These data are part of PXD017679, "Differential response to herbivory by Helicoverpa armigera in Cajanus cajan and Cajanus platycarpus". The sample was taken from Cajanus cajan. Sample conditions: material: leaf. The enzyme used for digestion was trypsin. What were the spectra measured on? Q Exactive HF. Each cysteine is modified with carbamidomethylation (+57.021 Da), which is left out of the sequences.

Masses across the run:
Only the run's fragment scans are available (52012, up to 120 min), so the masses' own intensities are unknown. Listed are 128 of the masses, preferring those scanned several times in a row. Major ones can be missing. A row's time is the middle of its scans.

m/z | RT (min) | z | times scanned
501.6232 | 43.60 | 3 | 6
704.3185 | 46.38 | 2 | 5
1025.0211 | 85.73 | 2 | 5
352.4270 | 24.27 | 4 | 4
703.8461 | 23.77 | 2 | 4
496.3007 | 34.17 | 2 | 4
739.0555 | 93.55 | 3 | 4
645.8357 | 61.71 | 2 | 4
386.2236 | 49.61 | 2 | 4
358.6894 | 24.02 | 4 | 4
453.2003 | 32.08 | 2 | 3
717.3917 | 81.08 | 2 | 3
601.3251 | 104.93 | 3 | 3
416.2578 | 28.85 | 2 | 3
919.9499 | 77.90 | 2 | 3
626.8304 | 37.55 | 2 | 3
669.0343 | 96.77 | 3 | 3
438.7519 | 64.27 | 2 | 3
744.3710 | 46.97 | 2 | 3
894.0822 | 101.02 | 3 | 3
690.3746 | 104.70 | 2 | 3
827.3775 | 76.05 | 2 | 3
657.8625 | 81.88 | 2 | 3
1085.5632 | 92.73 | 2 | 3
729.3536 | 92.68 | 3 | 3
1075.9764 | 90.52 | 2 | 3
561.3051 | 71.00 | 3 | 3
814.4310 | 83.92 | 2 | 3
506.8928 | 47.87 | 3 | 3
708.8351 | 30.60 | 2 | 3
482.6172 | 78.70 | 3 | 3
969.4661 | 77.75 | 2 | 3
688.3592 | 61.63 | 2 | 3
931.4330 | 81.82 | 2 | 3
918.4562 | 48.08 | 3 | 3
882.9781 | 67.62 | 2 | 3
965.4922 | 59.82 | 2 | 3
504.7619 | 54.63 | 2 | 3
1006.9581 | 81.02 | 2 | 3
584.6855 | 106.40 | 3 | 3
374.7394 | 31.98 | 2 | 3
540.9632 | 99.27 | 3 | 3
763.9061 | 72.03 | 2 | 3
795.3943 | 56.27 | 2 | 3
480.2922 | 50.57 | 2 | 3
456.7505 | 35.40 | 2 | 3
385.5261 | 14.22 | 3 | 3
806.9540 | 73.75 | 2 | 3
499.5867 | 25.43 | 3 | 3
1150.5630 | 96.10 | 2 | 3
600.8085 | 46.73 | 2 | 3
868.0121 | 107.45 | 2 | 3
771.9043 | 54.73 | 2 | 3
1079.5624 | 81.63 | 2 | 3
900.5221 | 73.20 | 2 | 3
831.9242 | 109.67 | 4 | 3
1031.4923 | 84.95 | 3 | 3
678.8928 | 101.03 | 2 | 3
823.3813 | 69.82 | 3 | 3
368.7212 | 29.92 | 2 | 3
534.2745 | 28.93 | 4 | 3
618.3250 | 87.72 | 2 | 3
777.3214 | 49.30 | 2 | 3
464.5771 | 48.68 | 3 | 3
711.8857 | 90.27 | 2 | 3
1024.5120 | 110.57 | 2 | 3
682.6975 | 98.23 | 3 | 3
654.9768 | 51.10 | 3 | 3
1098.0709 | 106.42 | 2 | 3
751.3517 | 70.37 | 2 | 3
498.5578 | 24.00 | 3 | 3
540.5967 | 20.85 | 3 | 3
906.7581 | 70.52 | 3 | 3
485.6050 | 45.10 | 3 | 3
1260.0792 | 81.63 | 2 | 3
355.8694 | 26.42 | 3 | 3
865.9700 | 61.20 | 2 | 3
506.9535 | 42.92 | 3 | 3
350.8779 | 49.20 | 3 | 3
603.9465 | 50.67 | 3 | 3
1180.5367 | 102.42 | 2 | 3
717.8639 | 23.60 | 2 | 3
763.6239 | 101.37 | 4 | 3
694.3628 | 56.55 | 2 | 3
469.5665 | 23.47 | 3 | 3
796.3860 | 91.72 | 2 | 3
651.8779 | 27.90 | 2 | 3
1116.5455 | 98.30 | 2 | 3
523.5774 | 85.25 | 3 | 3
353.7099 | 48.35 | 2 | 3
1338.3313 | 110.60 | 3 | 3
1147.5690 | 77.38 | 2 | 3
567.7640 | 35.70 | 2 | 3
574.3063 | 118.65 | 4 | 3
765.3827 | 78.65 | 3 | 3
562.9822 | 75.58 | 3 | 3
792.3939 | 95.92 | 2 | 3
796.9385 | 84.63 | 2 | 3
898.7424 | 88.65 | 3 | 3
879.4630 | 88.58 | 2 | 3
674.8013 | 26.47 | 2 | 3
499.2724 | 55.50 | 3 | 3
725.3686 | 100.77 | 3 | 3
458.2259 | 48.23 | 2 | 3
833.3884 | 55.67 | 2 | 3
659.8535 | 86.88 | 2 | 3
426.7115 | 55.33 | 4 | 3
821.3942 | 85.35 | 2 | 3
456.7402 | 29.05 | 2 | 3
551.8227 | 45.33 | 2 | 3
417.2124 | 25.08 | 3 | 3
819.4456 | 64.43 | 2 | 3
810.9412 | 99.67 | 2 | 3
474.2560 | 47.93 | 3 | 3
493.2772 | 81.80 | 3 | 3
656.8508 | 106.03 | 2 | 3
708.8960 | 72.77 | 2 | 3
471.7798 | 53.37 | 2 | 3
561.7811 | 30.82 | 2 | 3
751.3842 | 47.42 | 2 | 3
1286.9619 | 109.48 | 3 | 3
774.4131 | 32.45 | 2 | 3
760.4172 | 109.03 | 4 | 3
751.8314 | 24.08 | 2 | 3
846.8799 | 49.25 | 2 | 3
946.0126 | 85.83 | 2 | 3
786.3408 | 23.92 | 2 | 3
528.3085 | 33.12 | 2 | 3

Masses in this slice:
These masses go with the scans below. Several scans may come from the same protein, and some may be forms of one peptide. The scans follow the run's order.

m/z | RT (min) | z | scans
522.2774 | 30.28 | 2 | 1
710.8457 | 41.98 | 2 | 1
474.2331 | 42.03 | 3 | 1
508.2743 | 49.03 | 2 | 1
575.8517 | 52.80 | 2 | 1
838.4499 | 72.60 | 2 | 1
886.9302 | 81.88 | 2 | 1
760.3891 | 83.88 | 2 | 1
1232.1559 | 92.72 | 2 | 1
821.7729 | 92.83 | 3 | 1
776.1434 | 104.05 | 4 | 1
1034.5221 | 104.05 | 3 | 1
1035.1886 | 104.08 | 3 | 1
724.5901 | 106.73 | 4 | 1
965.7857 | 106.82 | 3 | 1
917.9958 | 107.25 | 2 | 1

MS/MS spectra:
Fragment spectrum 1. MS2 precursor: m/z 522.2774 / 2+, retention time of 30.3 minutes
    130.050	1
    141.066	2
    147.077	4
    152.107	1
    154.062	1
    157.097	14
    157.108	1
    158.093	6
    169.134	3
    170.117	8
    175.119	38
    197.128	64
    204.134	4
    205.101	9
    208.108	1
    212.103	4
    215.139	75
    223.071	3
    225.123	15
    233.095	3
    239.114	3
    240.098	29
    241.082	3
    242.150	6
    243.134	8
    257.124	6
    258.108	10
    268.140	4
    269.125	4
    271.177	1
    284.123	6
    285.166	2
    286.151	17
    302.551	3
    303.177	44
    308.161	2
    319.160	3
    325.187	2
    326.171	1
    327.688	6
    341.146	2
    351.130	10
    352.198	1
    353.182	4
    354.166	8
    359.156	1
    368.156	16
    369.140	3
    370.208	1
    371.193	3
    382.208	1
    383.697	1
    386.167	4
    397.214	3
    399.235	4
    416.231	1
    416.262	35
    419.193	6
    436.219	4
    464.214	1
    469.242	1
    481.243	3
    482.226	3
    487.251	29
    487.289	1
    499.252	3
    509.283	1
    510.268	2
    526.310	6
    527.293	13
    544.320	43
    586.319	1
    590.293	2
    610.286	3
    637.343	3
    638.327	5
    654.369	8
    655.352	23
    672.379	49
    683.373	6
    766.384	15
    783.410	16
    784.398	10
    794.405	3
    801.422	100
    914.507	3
Fragment annotation: 801.422 (y6); 215.139 (a2); 672.379 (y5); 303.177 (y2); 544.320 (y4); 175.119 (y1); 416.262 (y3); 240.098 (EQ-H2O internal); 655.352 (y5-NH3); 286.151 (y2-NH3); 368.156 (EQQ-H2O internal); 783.410 (y6-H2O); 225.123 (b2-H2O); 527.293 (y4-NH3); 784.398 (y6-NH3); 258.108 (EQ internal); 243.134 (b2); 354.166 (b3-H2O); 257.124 (QQ internal); 526.310 (y4-H2O); 158.093 (y1-NH3); 242.150 (QI internal); 386.167 (EQQ internal); 353.182 (IEQ-H2O internal); 399.235 (y3-NH3); 371.193 (IEQ internal); 914.507 (y7); 482.226 (b4-H2O); 610.286 (b5-H2O); 499.252 (IEQQ internal); 285.166 (y2-H2O); 157.108 (y1-H2O); 370.208 (QQI internal)
Call: EIEQQIQR, high

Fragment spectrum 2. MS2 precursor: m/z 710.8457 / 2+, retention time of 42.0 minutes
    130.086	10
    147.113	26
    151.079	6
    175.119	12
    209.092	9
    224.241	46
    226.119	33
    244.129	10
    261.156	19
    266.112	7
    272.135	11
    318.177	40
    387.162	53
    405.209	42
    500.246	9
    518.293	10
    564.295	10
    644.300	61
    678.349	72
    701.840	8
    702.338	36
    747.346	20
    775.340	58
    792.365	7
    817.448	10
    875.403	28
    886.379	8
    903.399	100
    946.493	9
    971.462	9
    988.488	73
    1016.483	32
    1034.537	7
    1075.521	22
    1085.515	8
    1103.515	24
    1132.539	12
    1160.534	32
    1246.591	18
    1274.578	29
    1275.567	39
Fragment annotation: 903.399 (b8); 988.488 (a9); 644.300 (b6); 775.340 (b7); 387.162 (b3); 405.209 (y4); 318.177 (y3); 702.338 (prec-NH3²⁺); 1160.534 (b11); 1016.483 (b9); 1274.578 (b12); 875.403 (a8); 147.113 (y1); 1103.515 (b10); 1075.521 (a10); 747.346 (a7); 261.156 (y2); 1246.591 (a12); 1132.539 (y11-NH3); 272.135 (b2); 130.086 (y1-NH3); 244.129 (y2-NH3); 518.293 (y5); 500.246 (b4); 701.840 (prec-H2O²⁺); 886.379 (b8-NH3); 1034.537 (y10)
Call: RDDLSGMQLSGNK, high

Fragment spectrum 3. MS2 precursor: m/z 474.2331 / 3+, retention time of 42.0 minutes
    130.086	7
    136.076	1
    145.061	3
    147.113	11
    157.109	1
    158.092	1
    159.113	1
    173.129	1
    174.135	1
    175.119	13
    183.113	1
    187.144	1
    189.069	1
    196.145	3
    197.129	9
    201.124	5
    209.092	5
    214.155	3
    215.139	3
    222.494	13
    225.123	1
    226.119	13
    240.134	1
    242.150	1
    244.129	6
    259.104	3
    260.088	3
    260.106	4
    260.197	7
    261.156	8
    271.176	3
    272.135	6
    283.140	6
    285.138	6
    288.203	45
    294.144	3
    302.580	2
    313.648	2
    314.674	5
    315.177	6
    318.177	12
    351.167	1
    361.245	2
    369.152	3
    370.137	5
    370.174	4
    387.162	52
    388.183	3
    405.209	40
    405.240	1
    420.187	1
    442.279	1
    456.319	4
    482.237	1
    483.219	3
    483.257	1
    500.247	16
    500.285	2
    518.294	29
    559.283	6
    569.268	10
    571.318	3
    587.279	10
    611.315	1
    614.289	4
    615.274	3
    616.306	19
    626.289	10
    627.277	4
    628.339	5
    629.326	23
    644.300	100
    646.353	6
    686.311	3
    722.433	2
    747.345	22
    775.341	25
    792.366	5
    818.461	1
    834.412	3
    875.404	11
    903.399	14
The same neutral mass as scan 2, at another charge and at about the same time. Shared peaks include scan 2's b6, b7, b8, y1, y2, y3, y4 and y5.
Fragment annotation: 644.300 (b6); 387.162 (b3); 405.209 (y4); 518.294 (y5); 775.341 (b7); 629.326 (y6-NH3); 747.345 (a7); 616.306 (a6); 500.247 (b4); 903.399 (b8); 318.177 (y3); 147.113 (y1); 875.404 (a8); 587.279 (b5); 626.289 (b6-H2O); 569.268 (b5-H2O); 261.156 (y2); 130.086 (y1-NH3); 285.138 (b5-H2O²⁺); 646.353 (y6); 272.135 (b2); 244.129 (y2-NH3); 559.283 (a5); 628.339 (y6-H2O); 314.674 (y6-H2O²⁺); 201.124 (LS internal); 370.137 (b3-NH3); 260.106 (MQ internal); 627.277 (b6-NH3); 259.104 (SGN internal); 388.183 (y4-NH3); 214.155 (QL-CO internal); 294.144 (b5²⁺); 483.219 (b4-NH3); 145.061 (SG internal); 369.152 (b3-H2O); 834.412 (y8); 500.285 (y5-H2O); 313.648 (b6-H2O²⁺); 189.069 (GM internal); 482.237 (b4-H2O); 242.150 (QL internal); 173.129 (LS-CO internal); 183.113 (LS-H2O internal)
Call: RDDLSGMQLSGNK, high

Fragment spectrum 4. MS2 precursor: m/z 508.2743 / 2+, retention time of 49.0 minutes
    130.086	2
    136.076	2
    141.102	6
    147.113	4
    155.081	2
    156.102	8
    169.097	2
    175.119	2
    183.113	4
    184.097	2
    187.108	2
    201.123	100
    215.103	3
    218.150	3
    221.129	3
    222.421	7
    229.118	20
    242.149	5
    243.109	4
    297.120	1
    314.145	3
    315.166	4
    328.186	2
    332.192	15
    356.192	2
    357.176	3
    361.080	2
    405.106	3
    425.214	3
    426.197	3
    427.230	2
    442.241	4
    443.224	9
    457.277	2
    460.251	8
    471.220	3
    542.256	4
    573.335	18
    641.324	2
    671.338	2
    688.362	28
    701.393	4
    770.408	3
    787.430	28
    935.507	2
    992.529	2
Fragment annotation: 201.123 (a2); 688.362 (y6); 787.430 (y7); 229.118 (b2); 573.335 (y5); 332.192 (y3); 443.224 (y4-NH3); 460.251 (y4); 242.149 (IQ internal); 243.109 (QN internal); 315.166 (y3-NH3); 442.241 (y4-H2O); 147.113 (y1); 218.150 (y2); 215.103 (VD internal); 314.145 (QNA internal); 471.220 (DIQN internal); 357.176 (DIQ internal); 770.408 (y7-NH3); 328.186 (b3); 187.108 (VD-CO internal); 130.086 (y1-NH3); 671.338 (y6-NH3); 427.230 (IQNA internal); 356.192 (IQN internal)
Call: DIVDIQNAK, high

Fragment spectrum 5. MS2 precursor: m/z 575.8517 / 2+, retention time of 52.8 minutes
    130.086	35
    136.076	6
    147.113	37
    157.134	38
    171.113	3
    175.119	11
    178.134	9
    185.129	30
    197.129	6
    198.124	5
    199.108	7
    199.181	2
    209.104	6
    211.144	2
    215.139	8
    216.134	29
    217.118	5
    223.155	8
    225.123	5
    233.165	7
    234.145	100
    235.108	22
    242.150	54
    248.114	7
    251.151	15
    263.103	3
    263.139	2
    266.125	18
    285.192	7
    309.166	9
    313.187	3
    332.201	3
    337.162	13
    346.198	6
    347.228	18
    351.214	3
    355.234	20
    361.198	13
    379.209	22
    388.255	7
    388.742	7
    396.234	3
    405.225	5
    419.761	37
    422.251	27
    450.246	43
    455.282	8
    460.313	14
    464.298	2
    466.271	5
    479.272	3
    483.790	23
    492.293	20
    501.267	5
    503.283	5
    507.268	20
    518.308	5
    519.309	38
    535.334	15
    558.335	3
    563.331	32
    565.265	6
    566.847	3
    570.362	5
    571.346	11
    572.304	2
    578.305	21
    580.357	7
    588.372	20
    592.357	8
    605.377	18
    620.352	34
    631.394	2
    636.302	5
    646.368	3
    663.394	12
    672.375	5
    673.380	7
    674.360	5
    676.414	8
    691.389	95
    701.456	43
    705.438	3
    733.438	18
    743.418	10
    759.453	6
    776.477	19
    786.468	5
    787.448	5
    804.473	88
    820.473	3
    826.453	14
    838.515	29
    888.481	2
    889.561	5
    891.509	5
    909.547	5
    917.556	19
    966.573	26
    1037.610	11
Fragment annotation: 234.145 (y2); 691.389 (b7); 804.473 (b8); 242.150 (b3); 701.456 (y6); 450.246 (b5); 519.309 (y10²⁺); 157.134 (a2); 147.113 (y1); 419.761 (y7²⁺); 130.086 (y1-NH3); 563.331 (b6); 185.129 (b2); 838.515 (y7); 216.134 (y2-H2O); 422.251 (a5); 966.573 (y9); 483.790 (y9²⁺); 379.209 (HLQ internal); 588.372 (y5); 492.293 (HLQL internal); 355.234 (LQL internal); 776.477 (a8); 917.556 (b9); 266.125 (GAH internal); 347.228 (y3); 251.151 (HL internal); 535.334 (a6); 460.313 (y4); 337.162 (AGAH internal); 663.394 (a7); 571.346 (y5-NH3); 1037.610 (y10); 455.282 (y8²⁺); 223.155 (HL-CO internal); 673.380 (b7-H2O); 285.192 (a4); 209.104 (AH internal); 346.198 (b7²⁺); 787.448 (b8-NH3); 889.561 (a9); 217.118 (y2-NH3); 570.362 (y5-H2O); 786.468 (b8-H2O); 909.547 (y8); 674.360 (b7-NH3); 566.847 (prec-H2O²⁺); 313.187 (b4)
Call: LAGAHLQLISK, high

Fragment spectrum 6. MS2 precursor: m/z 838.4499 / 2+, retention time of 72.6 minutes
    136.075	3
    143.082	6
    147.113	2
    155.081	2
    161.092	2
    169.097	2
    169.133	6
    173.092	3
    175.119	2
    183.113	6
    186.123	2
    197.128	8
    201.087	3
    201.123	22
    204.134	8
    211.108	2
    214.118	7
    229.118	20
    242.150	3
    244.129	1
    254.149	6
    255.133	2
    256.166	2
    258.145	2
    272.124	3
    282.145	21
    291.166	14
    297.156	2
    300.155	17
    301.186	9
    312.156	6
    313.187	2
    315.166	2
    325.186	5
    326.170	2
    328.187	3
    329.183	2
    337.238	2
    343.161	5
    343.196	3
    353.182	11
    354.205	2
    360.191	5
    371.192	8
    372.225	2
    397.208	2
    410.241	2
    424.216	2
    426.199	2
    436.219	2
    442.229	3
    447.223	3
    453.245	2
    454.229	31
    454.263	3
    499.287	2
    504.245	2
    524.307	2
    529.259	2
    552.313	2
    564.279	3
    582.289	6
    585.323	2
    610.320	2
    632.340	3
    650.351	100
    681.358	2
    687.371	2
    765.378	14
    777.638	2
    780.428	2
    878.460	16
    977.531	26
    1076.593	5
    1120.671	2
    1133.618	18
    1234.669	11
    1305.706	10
Fragment annotation: 650.351 (y6); 454.229 (y4); 977.531 (y9); 201.123 (a2); 282.145 (b3-H2O); 229.118 (b2); 1133.618 (y11); 300.155 (b3); 878.460 (y8); 291.166 (y3); 765.378 (y7); 1234.669 (y12); 353.182 (b4-H2O); 1305.706 (y13); 204.134 (y2); 197.128 (PV internal); 371.192 (b4); 214.118 (AAA internal); 169.133 (PV-CO internal); 143.082 (AA internal); 582.289 (b7-H2O); 312.156 (DPV internal); 360.191 (PVY internal); 1076.593 (y10); 173.092 (AT internal); 242.150 (VAA internal); 447.223 (PVYS internal); 442.229 (b5); 343.196 (a4); 632.340 (y6-H2O); 328.187 (VLD internal); 136.075 (immonium Y); 315.166 (AAAT internal); 211.108 (b2-H2O); 186.123 (y2-H2O); 326.170 (LDP internal); 681.358 (b8-H2O); 256.166 (GVV internal); 258.145 (TGV internal); 504.245 (PVYSG internal); 147.113 (y1); 436.219 (y4-H2O); 313.187 (VAAA internal); 424.216 (b5-H2O); 155.081 (AT-H2O internal); 780.428 (b9-H2O); 329.183 (ATGV internal); 244.129 (AAT internal)
Call: EVAAATGVVLDPVYSGK, high

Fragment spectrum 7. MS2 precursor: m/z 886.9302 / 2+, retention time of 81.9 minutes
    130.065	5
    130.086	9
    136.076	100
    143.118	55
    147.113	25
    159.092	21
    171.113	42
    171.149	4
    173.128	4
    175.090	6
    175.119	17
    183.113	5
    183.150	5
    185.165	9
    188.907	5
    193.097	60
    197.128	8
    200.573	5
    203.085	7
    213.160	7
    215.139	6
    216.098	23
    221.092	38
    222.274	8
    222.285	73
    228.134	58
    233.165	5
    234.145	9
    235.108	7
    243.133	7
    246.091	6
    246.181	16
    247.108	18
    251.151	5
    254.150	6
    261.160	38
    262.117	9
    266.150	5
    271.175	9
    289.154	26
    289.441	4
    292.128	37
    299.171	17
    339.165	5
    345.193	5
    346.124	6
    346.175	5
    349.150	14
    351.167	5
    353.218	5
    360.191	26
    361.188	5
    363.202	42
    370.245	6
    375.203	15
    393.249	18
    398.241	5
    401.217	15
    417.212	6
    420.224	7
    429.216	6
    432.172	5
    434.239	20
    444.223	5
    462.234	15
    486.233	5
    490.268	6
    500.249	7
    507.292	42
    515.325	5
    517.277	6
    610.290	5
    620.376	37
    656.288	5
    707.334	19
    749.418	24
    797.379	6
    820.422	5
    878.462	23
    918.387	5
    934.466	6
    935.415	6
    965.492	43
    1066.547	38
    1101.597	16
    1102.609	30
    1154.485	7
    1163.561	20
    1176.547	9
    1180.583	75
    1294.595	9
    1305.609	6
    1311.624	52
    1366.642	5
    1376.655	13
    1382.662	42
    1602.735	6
Fragment annotation: 136.076 (immonium Y); 1180.583 (y10); 193.097 (GY-CO internal); 228.134 (b3); 143.118 (a2); 1311.624 (y11); 965.492 (y8); 507.292 (y4); 1382.662 (y12); 171.113 (b2); 221.092 (GY internal); 1066.547 (y9); 620.376 (y5); 292.128 (GYA internal); 147.113 (y1); 749.418 (y6); 878.462 (y7); 216.098 (NT internal); 434.239 (a5); 1163.561 (y10-NH3); 393.249 (y3); 246.181 (y2); 462.234 (b5); 375.203 (LNF internal); 1294.595 (y11-NH3); 262.117 (NF internal); 130.086 (y1-NH3); 243.133 (EL internal); 235.108 (YA internal); 203.085 (AM internal); 490.268 (y4-NH3); 215.139 (EL-CO internal); 246.091 (MN internal); 346.124 (SEE internal); 175.090 (AM-CO internal); 1602.735 (y14); 361.188 (NFV internal); 432.172 (NTSE internal); 444.223 (b5-H2O)
Call: GLGYAMNTSEELNFVK, high

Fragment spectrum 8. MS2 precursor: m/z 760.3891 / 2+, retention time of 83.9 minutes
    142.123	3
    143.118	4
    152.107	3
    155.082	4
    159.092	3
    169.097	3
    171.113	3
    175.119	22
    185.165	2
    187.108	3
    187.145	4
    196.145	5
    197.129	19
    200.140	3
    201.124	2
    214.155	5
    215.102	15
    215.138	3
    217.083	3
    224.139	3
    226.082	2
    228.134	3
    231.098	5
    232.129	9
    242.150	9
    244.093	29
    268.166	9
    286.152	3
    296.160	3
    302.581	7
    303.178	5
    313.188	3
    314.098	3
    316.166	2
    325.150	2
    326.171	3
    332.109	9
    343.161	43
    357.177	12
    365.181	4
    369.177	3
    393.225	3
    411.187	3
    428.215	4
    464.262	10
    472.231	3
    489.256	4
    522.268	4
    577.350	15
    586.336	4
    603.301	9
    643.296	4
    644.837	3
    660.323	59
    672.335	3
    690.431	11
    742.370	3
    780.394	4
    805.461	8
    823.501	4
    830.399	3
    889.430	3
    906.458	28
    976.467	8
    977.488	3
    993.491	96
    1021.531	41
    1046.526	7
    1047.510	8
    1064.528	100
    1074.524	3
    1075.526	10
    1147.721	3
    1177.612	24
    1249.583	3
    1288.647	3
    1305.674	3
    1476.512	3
Fragment annotation: 1064.528 (y9); 993.491 (y8); 660.323 (y5); 343.161 (b3); 244.093 (DQ internal); 906.458 (y7); 1177.612 (y10); 175.119 (y1); 215.102 (b2); 357.177 (DQL internal); 603.301 (y4); 242.150 (QL internal); 1047.510 (y9-NH3); 976.467 (y8-NH3); 1046.526 (y9-H2O); 303.178 (y2); 214.155 (QL-CO internal); 643.296 (y5-NH3); 489.256 (y3); 428.215 (DQLA internal); 159.092 (immonium W); 313.188 (QLA internal); 286.152 (y2-NH3); 187.108 (a2); 889.430 (y7-NH3); 1305.674 (y11); 472.231 (y3-NH3); 742.370 (y6-NH3); 1288.647 (y11-NH3); 325.150 (b3-H2O)
Call: VDQLASFVGNWQR, high

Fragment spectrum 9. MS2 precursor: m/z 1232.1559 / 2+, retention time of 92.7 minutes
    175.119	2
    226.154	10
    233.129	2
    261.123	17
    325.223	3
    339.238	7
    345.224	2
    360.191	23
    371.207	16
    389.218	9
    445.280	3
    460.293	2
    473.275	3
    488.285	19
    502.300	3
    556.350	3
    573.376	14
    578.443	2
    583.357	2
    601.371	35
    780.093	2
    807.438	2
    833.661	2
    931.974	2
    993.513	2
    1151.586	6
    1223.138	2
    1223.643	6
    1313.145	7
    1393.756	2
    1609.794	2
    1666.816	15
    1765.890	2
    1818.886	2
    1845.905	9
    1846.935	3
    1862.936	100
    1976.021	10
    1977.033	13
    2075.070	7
Fragment annotation: 1862.936 (y18); 601.371 (b5); 360.191 (PYV internal); 488.285 (b4); 261.123 (PY internal); 371.207 (b3-H2O); 1666.816 (y16); 573.376 (a5); 1977.033 (y19 M+1); 1976.021 (y19); 226.154 (b2); 389.218 (b3); 1845.905 (y18-NH3); 1151.586 (y10); 1223.643 (prec-NH3²⁺); 473.275 (PYVI internal); 345.224 (y3); 233.129 (PY-CO internal); 583.357 (b5-H2O); 807.438 (y7); 1765.890 (y17); 1609.794 (y15); 993.513 (y8); 1223.138 (prec-H2O²⁺); 460.293 (a4); 175.119 (y1); 931.974 (y18²⁺)
Call: KPYVIPVGGSNSLGTWGYIEAVR, high

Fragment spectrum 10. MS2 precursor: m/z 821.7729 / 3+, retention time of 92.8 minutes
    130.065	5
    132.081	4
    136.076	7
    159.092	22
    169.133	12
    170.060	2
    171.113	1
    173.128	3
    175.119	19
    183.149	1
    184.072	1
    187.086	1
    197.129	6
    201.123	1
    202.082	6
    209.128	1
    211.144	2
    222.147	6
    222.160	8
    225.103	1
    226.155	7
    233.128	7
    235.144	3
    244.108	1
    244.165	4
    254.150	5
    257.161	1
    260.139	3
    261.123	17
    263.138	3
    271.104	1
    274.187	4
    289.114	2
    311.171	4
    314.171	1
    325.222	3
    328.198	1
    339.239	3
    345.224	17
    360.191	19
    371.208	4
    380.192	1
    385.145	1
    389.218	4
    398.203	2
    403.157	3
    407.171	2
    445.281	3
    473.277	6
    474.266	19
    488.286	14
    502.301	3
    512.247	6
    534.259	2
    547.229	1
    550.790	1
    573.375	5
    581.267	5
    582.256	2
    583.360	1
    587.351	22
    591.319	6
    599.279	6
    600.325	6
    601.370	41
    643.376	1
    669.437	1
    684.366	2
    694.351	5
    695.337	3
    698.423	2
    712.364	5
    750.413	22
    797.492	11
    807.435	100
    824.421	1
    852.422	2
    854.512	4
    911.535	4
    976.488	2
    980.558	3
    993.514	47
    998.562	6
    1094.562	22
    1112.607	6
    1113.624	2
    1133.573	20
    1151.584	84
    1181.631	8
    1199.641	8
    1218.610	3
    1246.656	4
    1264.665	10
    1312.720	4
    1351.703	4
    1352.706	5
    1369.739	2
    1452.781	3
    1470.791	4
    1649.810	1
Same neutral mass as scan 9, at another charge and at about the same time. Shared peaks include scan 9's b3, b4, b5, y1, y3, y7, y8 and y10.
Fragment annotation: 807.435 (y7); 1151.584 (y10); 993.514 (y8); 601.370 (b5); 1094.562 (y9); 159.092 (immonium W); 750.413 (y6); 587.351 (y5); 1133.573 (y10-H2O); 360.191 (PYV internal); 175.119 (y1); 474.266 (y4); 261.123 (PY internal); 345.224 (y3); 488.286 (b4); 169.133 (PV-CO internal); 797.492 (b7); 1264.665 (y11); 1199.641 (b12); 1181.631 (b12-H2O); 233.128 (PY-CO internal); 136.076 (immonium Y); 226.155 (b2); 591.319 (b12-H2O²⁺); 600.325 (b12²⁺); 202.082 (SN internal); 512.247 (PVGGSN internal); 998.562 (b10); 1112.607 (b11); 473.277 (PYVI internal); 197.129 (PV internal); 573.375 (a5); 254.150 (PVG internal); 1352.706 (y12 M+1); 1312.720 (b13); 371.208 (b3-H2O); 1470.791 (b15); 311.171 (PVGG internal); 1351.703 (y12); 1246.656 (y11-H2O); 274.187 (y2); 854.512 (b8); 911.535 (b9); 389.218 (b3); 263.138 (YV internal); 1452.781 (b15-H2O); 980.558 (b10-H2O); 173.128 (SL-CO internal); 235.144 (YV-CO internal); 976.488 (y8-NH3); 698.423 (b6); 398.203 (PVGGS internal); 211.144 (IP internal); 407.171 (WGY internal); 1369.739 (b14); 289.114 (SNS internal); 201.123 (SL internal); 244.108 (WG internal); 209.128 (b2-NH3); 328.198 (y3-NH3); 257.161 (y2-NH3); 314.171 (IEA internal); 184.072 (SN-H2O internal); 171.113 (LG internal); 583.360 (b5-H2O); 271.104 (SNS-H2O internal); 183.149 (IP-CO internal)
Call: KPYVIPVGGSNSLGTWGYIEAVR, high

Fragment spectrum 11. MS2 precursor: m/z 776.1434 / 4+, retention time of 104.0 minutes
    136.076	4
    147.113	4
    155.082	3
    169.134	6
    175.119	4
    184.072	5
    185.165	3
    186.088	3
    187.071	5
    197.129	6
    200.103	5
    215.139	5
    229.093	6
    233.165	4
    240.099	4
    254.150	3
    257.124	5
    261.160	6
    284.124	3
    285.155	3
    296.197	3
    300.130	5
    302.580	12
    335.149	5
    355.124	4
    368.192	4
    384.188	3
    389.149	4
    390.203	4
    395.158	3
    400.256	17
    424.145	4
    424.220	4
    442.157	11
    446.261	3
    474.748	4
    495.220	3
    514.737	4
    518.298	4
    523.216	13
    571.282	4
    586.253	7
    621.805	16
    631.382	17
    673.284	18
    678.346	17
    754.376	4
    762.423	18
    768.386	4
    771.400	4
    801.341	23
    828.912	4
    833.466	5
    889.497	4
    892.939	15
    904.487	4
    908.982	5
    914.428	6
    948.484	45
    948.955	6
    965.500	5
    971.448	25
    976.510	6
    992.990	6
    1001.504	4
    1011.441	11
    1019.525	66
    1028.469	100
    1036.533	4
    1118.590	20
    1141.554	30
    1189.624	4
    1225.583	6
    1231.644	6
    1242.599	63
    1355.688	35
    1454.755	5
Fragment annotation: 1028.469 (y9); 1019.525 (b9); 1242.599 (y11); 948.484 (b8); 1355.688 (y12); 1141.554 (y10); 971.448 (y8); 801.341 (y6); 1118.590 (b10); 762.423 (b6); 673.284 (y5); 678.346 (y12²⁺); 631.382 (b5); 621.805 (y11²⁺); 892.939 (y17²⁺); 1011.441 (y9-NH3); 586.253 (y4); 1225.583 (y11-NH3); 197.129 (IT-H2O internal); 914.428 (y7); 261.160 (FL internal); 187.071 (AD internal); 215.139 (IT internal); 200.103 (AQ internal); 833.466 (b7); 1454.755 (y13); 335.149 (y2); 257.124 (AQG internal); 175.119 (y1); 514.737 (y9²⁺); 518.298 (b4); 1001.504 (b9-H2O); 828.912 (y15²⁺); 390.203 (LEF internal); 771.400 (y14²⁺); 474.748 (b8²⁺); 571.282 (y10²⁺); 233.165 (FL-CO internal); 1189.624 (b11); 389.149 (MADA internal); 186.088 (QG internal)
Call: KLEFLMADAVAQGADSVITIGGIQSNHCR, high

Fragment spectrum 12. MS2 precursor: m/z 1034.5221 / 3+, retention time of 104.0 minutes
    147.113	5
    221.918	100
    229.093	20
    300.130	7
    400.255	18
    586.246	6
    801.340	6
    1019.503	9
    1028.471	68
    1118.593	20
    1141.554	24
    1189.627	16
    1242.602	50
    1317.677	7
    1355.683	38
The same neutral mass as scan 11, at another charge and at about the same time. Recurring here: scan 11's b10, b11, y4, y6, y9, y10, y11 and y12.
Fragment annotation: 1028.471 (y9); 1242.602 (y11); 1355.683 (y12); 1141.554 (y10); 1118.593 (b10); 1189.627 (b11); 1317.677 (b12); 801.340 (y6); 586.246 (y4)
Call: KLEFLMADAVAQGADSVITIGGIQSNHCR, fairly high

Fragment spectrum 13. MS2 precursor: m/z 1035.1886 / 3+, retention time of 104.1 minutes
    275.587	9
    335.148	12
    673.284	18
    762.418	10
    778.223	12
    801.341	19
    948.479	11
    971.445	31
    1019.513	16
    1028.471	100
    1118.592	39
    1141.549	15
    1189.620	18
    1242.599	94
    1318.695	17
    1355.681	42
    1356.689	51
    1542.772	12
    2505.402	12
Fragment annotation: 1028.471 (y9); 1242.599 (y11); 1356.689 (b13-H2O); 1355.681 (y12); 1118.592 (b10); 971.445 (y8); 801.341 (y6); 1189.620 (b11); 673.284 (y5); 1019.513 (b9); 1141.549 (y10); 335.148 (y2); 1542.772 (b15-H2O); 948.479 (b8); 762.418 (b6)
Call: KLEFLMADAVAQGADSVITIGGIQSNHCR at M+2, fairly high

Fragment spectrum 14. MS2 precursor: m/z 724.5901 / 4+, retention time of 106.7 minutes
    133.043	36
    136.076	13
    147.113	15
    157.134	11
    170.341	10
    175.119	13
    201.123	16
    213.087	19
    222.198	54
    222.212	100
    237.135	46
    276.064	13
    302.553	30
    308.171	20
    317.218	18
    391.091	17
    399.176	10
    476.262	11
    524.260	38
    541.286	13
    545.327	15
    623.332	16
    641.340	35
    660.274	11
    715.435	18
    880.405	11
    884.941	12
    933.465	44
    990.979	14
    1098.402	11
Fragment annotation: 237.135 (b2); 524.260 (b5-H2O); 133.043 (immonium C(cam)); 641.340 (b6); 308.171 (b3); 317.218 (y3); 715.435 (y7); 391.091 (CDD internal); 623.332 (b6-H2O); 545.327 (y5); 147.113 (y1); 136.076 (immonium Y); 660.274 (PDYFH internal); 399.176 (FHN internal)
Call: VHAFSVCDDPDYFHNFTQGLLDGLK, fairly high

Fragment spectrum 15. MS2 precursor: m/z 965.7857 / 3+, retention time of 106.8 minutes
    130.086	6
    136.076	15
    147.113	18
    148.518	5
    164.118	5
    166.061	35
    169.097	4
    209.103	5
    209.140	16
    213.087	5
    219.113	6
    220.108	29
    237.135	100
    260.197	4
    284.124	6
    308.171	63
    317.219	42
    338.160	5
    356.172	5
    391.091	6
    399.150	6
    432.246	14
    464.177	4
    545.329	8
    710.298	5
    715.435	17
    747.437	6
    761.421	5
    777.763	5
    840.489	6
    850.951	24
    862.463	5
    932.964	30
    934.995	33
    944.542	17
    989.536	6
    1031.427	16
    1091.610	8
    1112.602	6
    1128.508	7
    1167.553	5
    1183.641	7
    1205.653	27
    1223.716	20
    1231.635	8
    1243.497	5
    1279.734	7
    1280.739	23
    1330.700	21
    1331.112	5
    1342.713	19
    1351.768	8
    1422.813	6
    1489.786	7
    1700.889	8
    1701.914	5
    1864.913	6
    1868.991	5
The same neutral mass as scan 14, in a different charge state and at about the same time. Shared peaks include scan 14's b2, b3, y1, y3, y5 and y7.
Fragment annotation: 237.135 (b2); 308.171 (b3); 317.219 (y3); 932.964 (y16²⁺); 1205.653 (y11); 1342.713 (y12); 147.113 (y1); 715.435 (y7); 944.542 (y9); 209.140 (a2); 1031.427 (b9); 136.076 (immonium Y); 432.246 (y4); 1091.610 (y10); 545.329 (y5); 1489.786 (y13); 1864.913 (y16); 219.113 (AF internal); 130.086 (y1-NH3); 391.091 (CDD internal); 356.172 (HAF internal); 209.103 (HA internal); 1243.497 (b11); 213.087 (DP internal); 260.197 (y2)
Call: VHAFSVCDDPDYFHNFTQGLLDGLK, high

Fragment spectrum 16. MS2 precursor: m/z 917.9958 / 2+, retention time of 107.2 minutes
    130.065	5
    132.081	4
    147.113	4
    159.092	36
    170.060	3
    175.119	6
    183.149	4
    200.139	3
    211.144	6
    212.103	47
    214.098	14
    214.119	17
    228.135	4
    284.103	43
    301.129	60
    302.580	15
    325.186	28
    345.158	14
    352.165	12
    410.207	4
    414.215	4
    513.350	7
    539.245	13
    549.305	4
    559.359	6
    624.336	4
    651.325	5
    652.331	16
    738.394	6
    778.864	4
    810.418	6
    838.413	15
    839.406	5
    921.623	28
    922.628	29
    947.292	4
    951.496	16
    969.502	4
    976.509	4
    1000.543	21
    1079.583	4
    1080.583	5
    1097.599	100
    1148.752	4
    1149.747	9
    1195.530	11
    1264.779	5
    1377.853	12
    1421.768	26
Fragment annotation: 1097.599 (y9); 301.129 (b2); 212.103 (PN internal); 284.103 (b2-NH3); 159.092 (immonium W); 325.186 (NLP internal); 1421.768 (y12); 1000.543 (y8); 652.331 (PPNTEL internal); 539.245 (PPNTE internal); 738.394 (b6); 559.359 (y4); 211.144 (LP internal); 1080.583 (y9-NH3); 147.113 (y1); 414.215 (b3); 1079.583 (y9-H2O); 549.305 (y9²⁺); 228.135 (NL internal); 183.149 (LP-CO internal); 200.139 (NL-CO internal)
Call: WNLPNLPPNTELWIK, fairly high

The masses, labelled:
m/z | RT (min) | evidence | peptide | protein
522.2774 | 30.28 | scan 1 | EIEQQIQR | 1-aminocyclopropane-1-carboxylate deaminase (A0A151TK55)
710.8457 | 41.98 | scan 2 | RDDLSGMQLSGNK | 1-aminocyclopropane-1-carboxylate deaminase (A0A151TK55)
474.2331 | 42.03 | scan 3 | RDDLSGMQLSGNK | 1-aminocyclopropane-1-carboxylate deaminase (A0A151TK55)
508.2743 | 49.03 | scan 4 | DIVDIQNAK | 1-aminocyclopropane-1-carboxylate deaminase (A0A151TK55)
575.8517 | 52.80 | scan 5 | LAGAHLQLISK | 1-aminocyclopropane-1-carboxylate deaminase (A0A151TK55)
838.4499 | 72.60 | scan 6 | EVAAATGVVLDPVYSGK | 1-aminocyclopropane-1-carboxylate deaminase (A0A151TK55)
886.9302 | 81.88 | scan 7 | GLGYAMNTSEELNFVK | 1-aminocyclopropane-1-carboxylate deaminase (A0A151TK55)
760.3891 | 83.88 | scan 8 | VDQLASFVGNWQR | 1-aminocyclopropane-1-carboxylate deaminase (A0A151TK55)
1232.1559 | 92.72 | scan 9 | KPYVIPVGGSNSLGTWGYIEAVR | 1-aminocyclopropane-1-carboxylate deaminase (A0A151TK55)
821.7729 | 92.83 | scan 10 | KPYVIPVGGSNSLGTWGYIEAVR | 1-aminocyclopropane-1-carboxylate deaminase (A0A151TK55)
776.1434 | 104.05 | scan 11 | KLEFLMADAVAQGADSVITIGGIQSNHCR | 1-aminocyclopropane-1-carboxylate deaminase (A0A151TK55)
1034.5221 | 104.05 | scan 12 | KLEFLMADAVAQGADSVITIGGIQSNHCR | 1-aminocyclopropane-1-carboxylate deaminase (A0A151TK55)
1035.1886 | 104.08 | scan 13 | KLEFLMADAVAQGADSVITIGGIQSNHCR at M+2 | 1-aminocyclopropane-1-carboxylate deaminase (A0A151TK55)
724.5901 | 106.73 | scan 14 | VHAFSVCDDPDYFHNFTQGLLDGLK | 1-aminocyclopropane-1-carboxylate deaminase (A0A151TK55)
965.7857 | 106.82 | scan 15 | VHAFSVCDDPDYFHNFTQGLLDGLK | 1-aminocyclopropane-1-carboxylate deaminase (A0A151TK55)
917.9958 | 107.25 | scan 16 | WNLPNLPPNTELWIK | 1-aminocyclopropane-1-carboxylate deaminase (A0A151TK55)

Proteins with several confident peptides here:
- Scans 1, 2, 3, 4, 5, 6, 7, 8, 9, 10, 11, 12, 13, 14, 15 and 16: 11 peptides of 1-aminocyclopropane-1-carboxylate deaminase (KK1_023760, A0A151TK55). These scans cover residues 44-71, 74-102, 141-151, 176-206, 242-266, 273-314 and 350-362 of its 379 residues.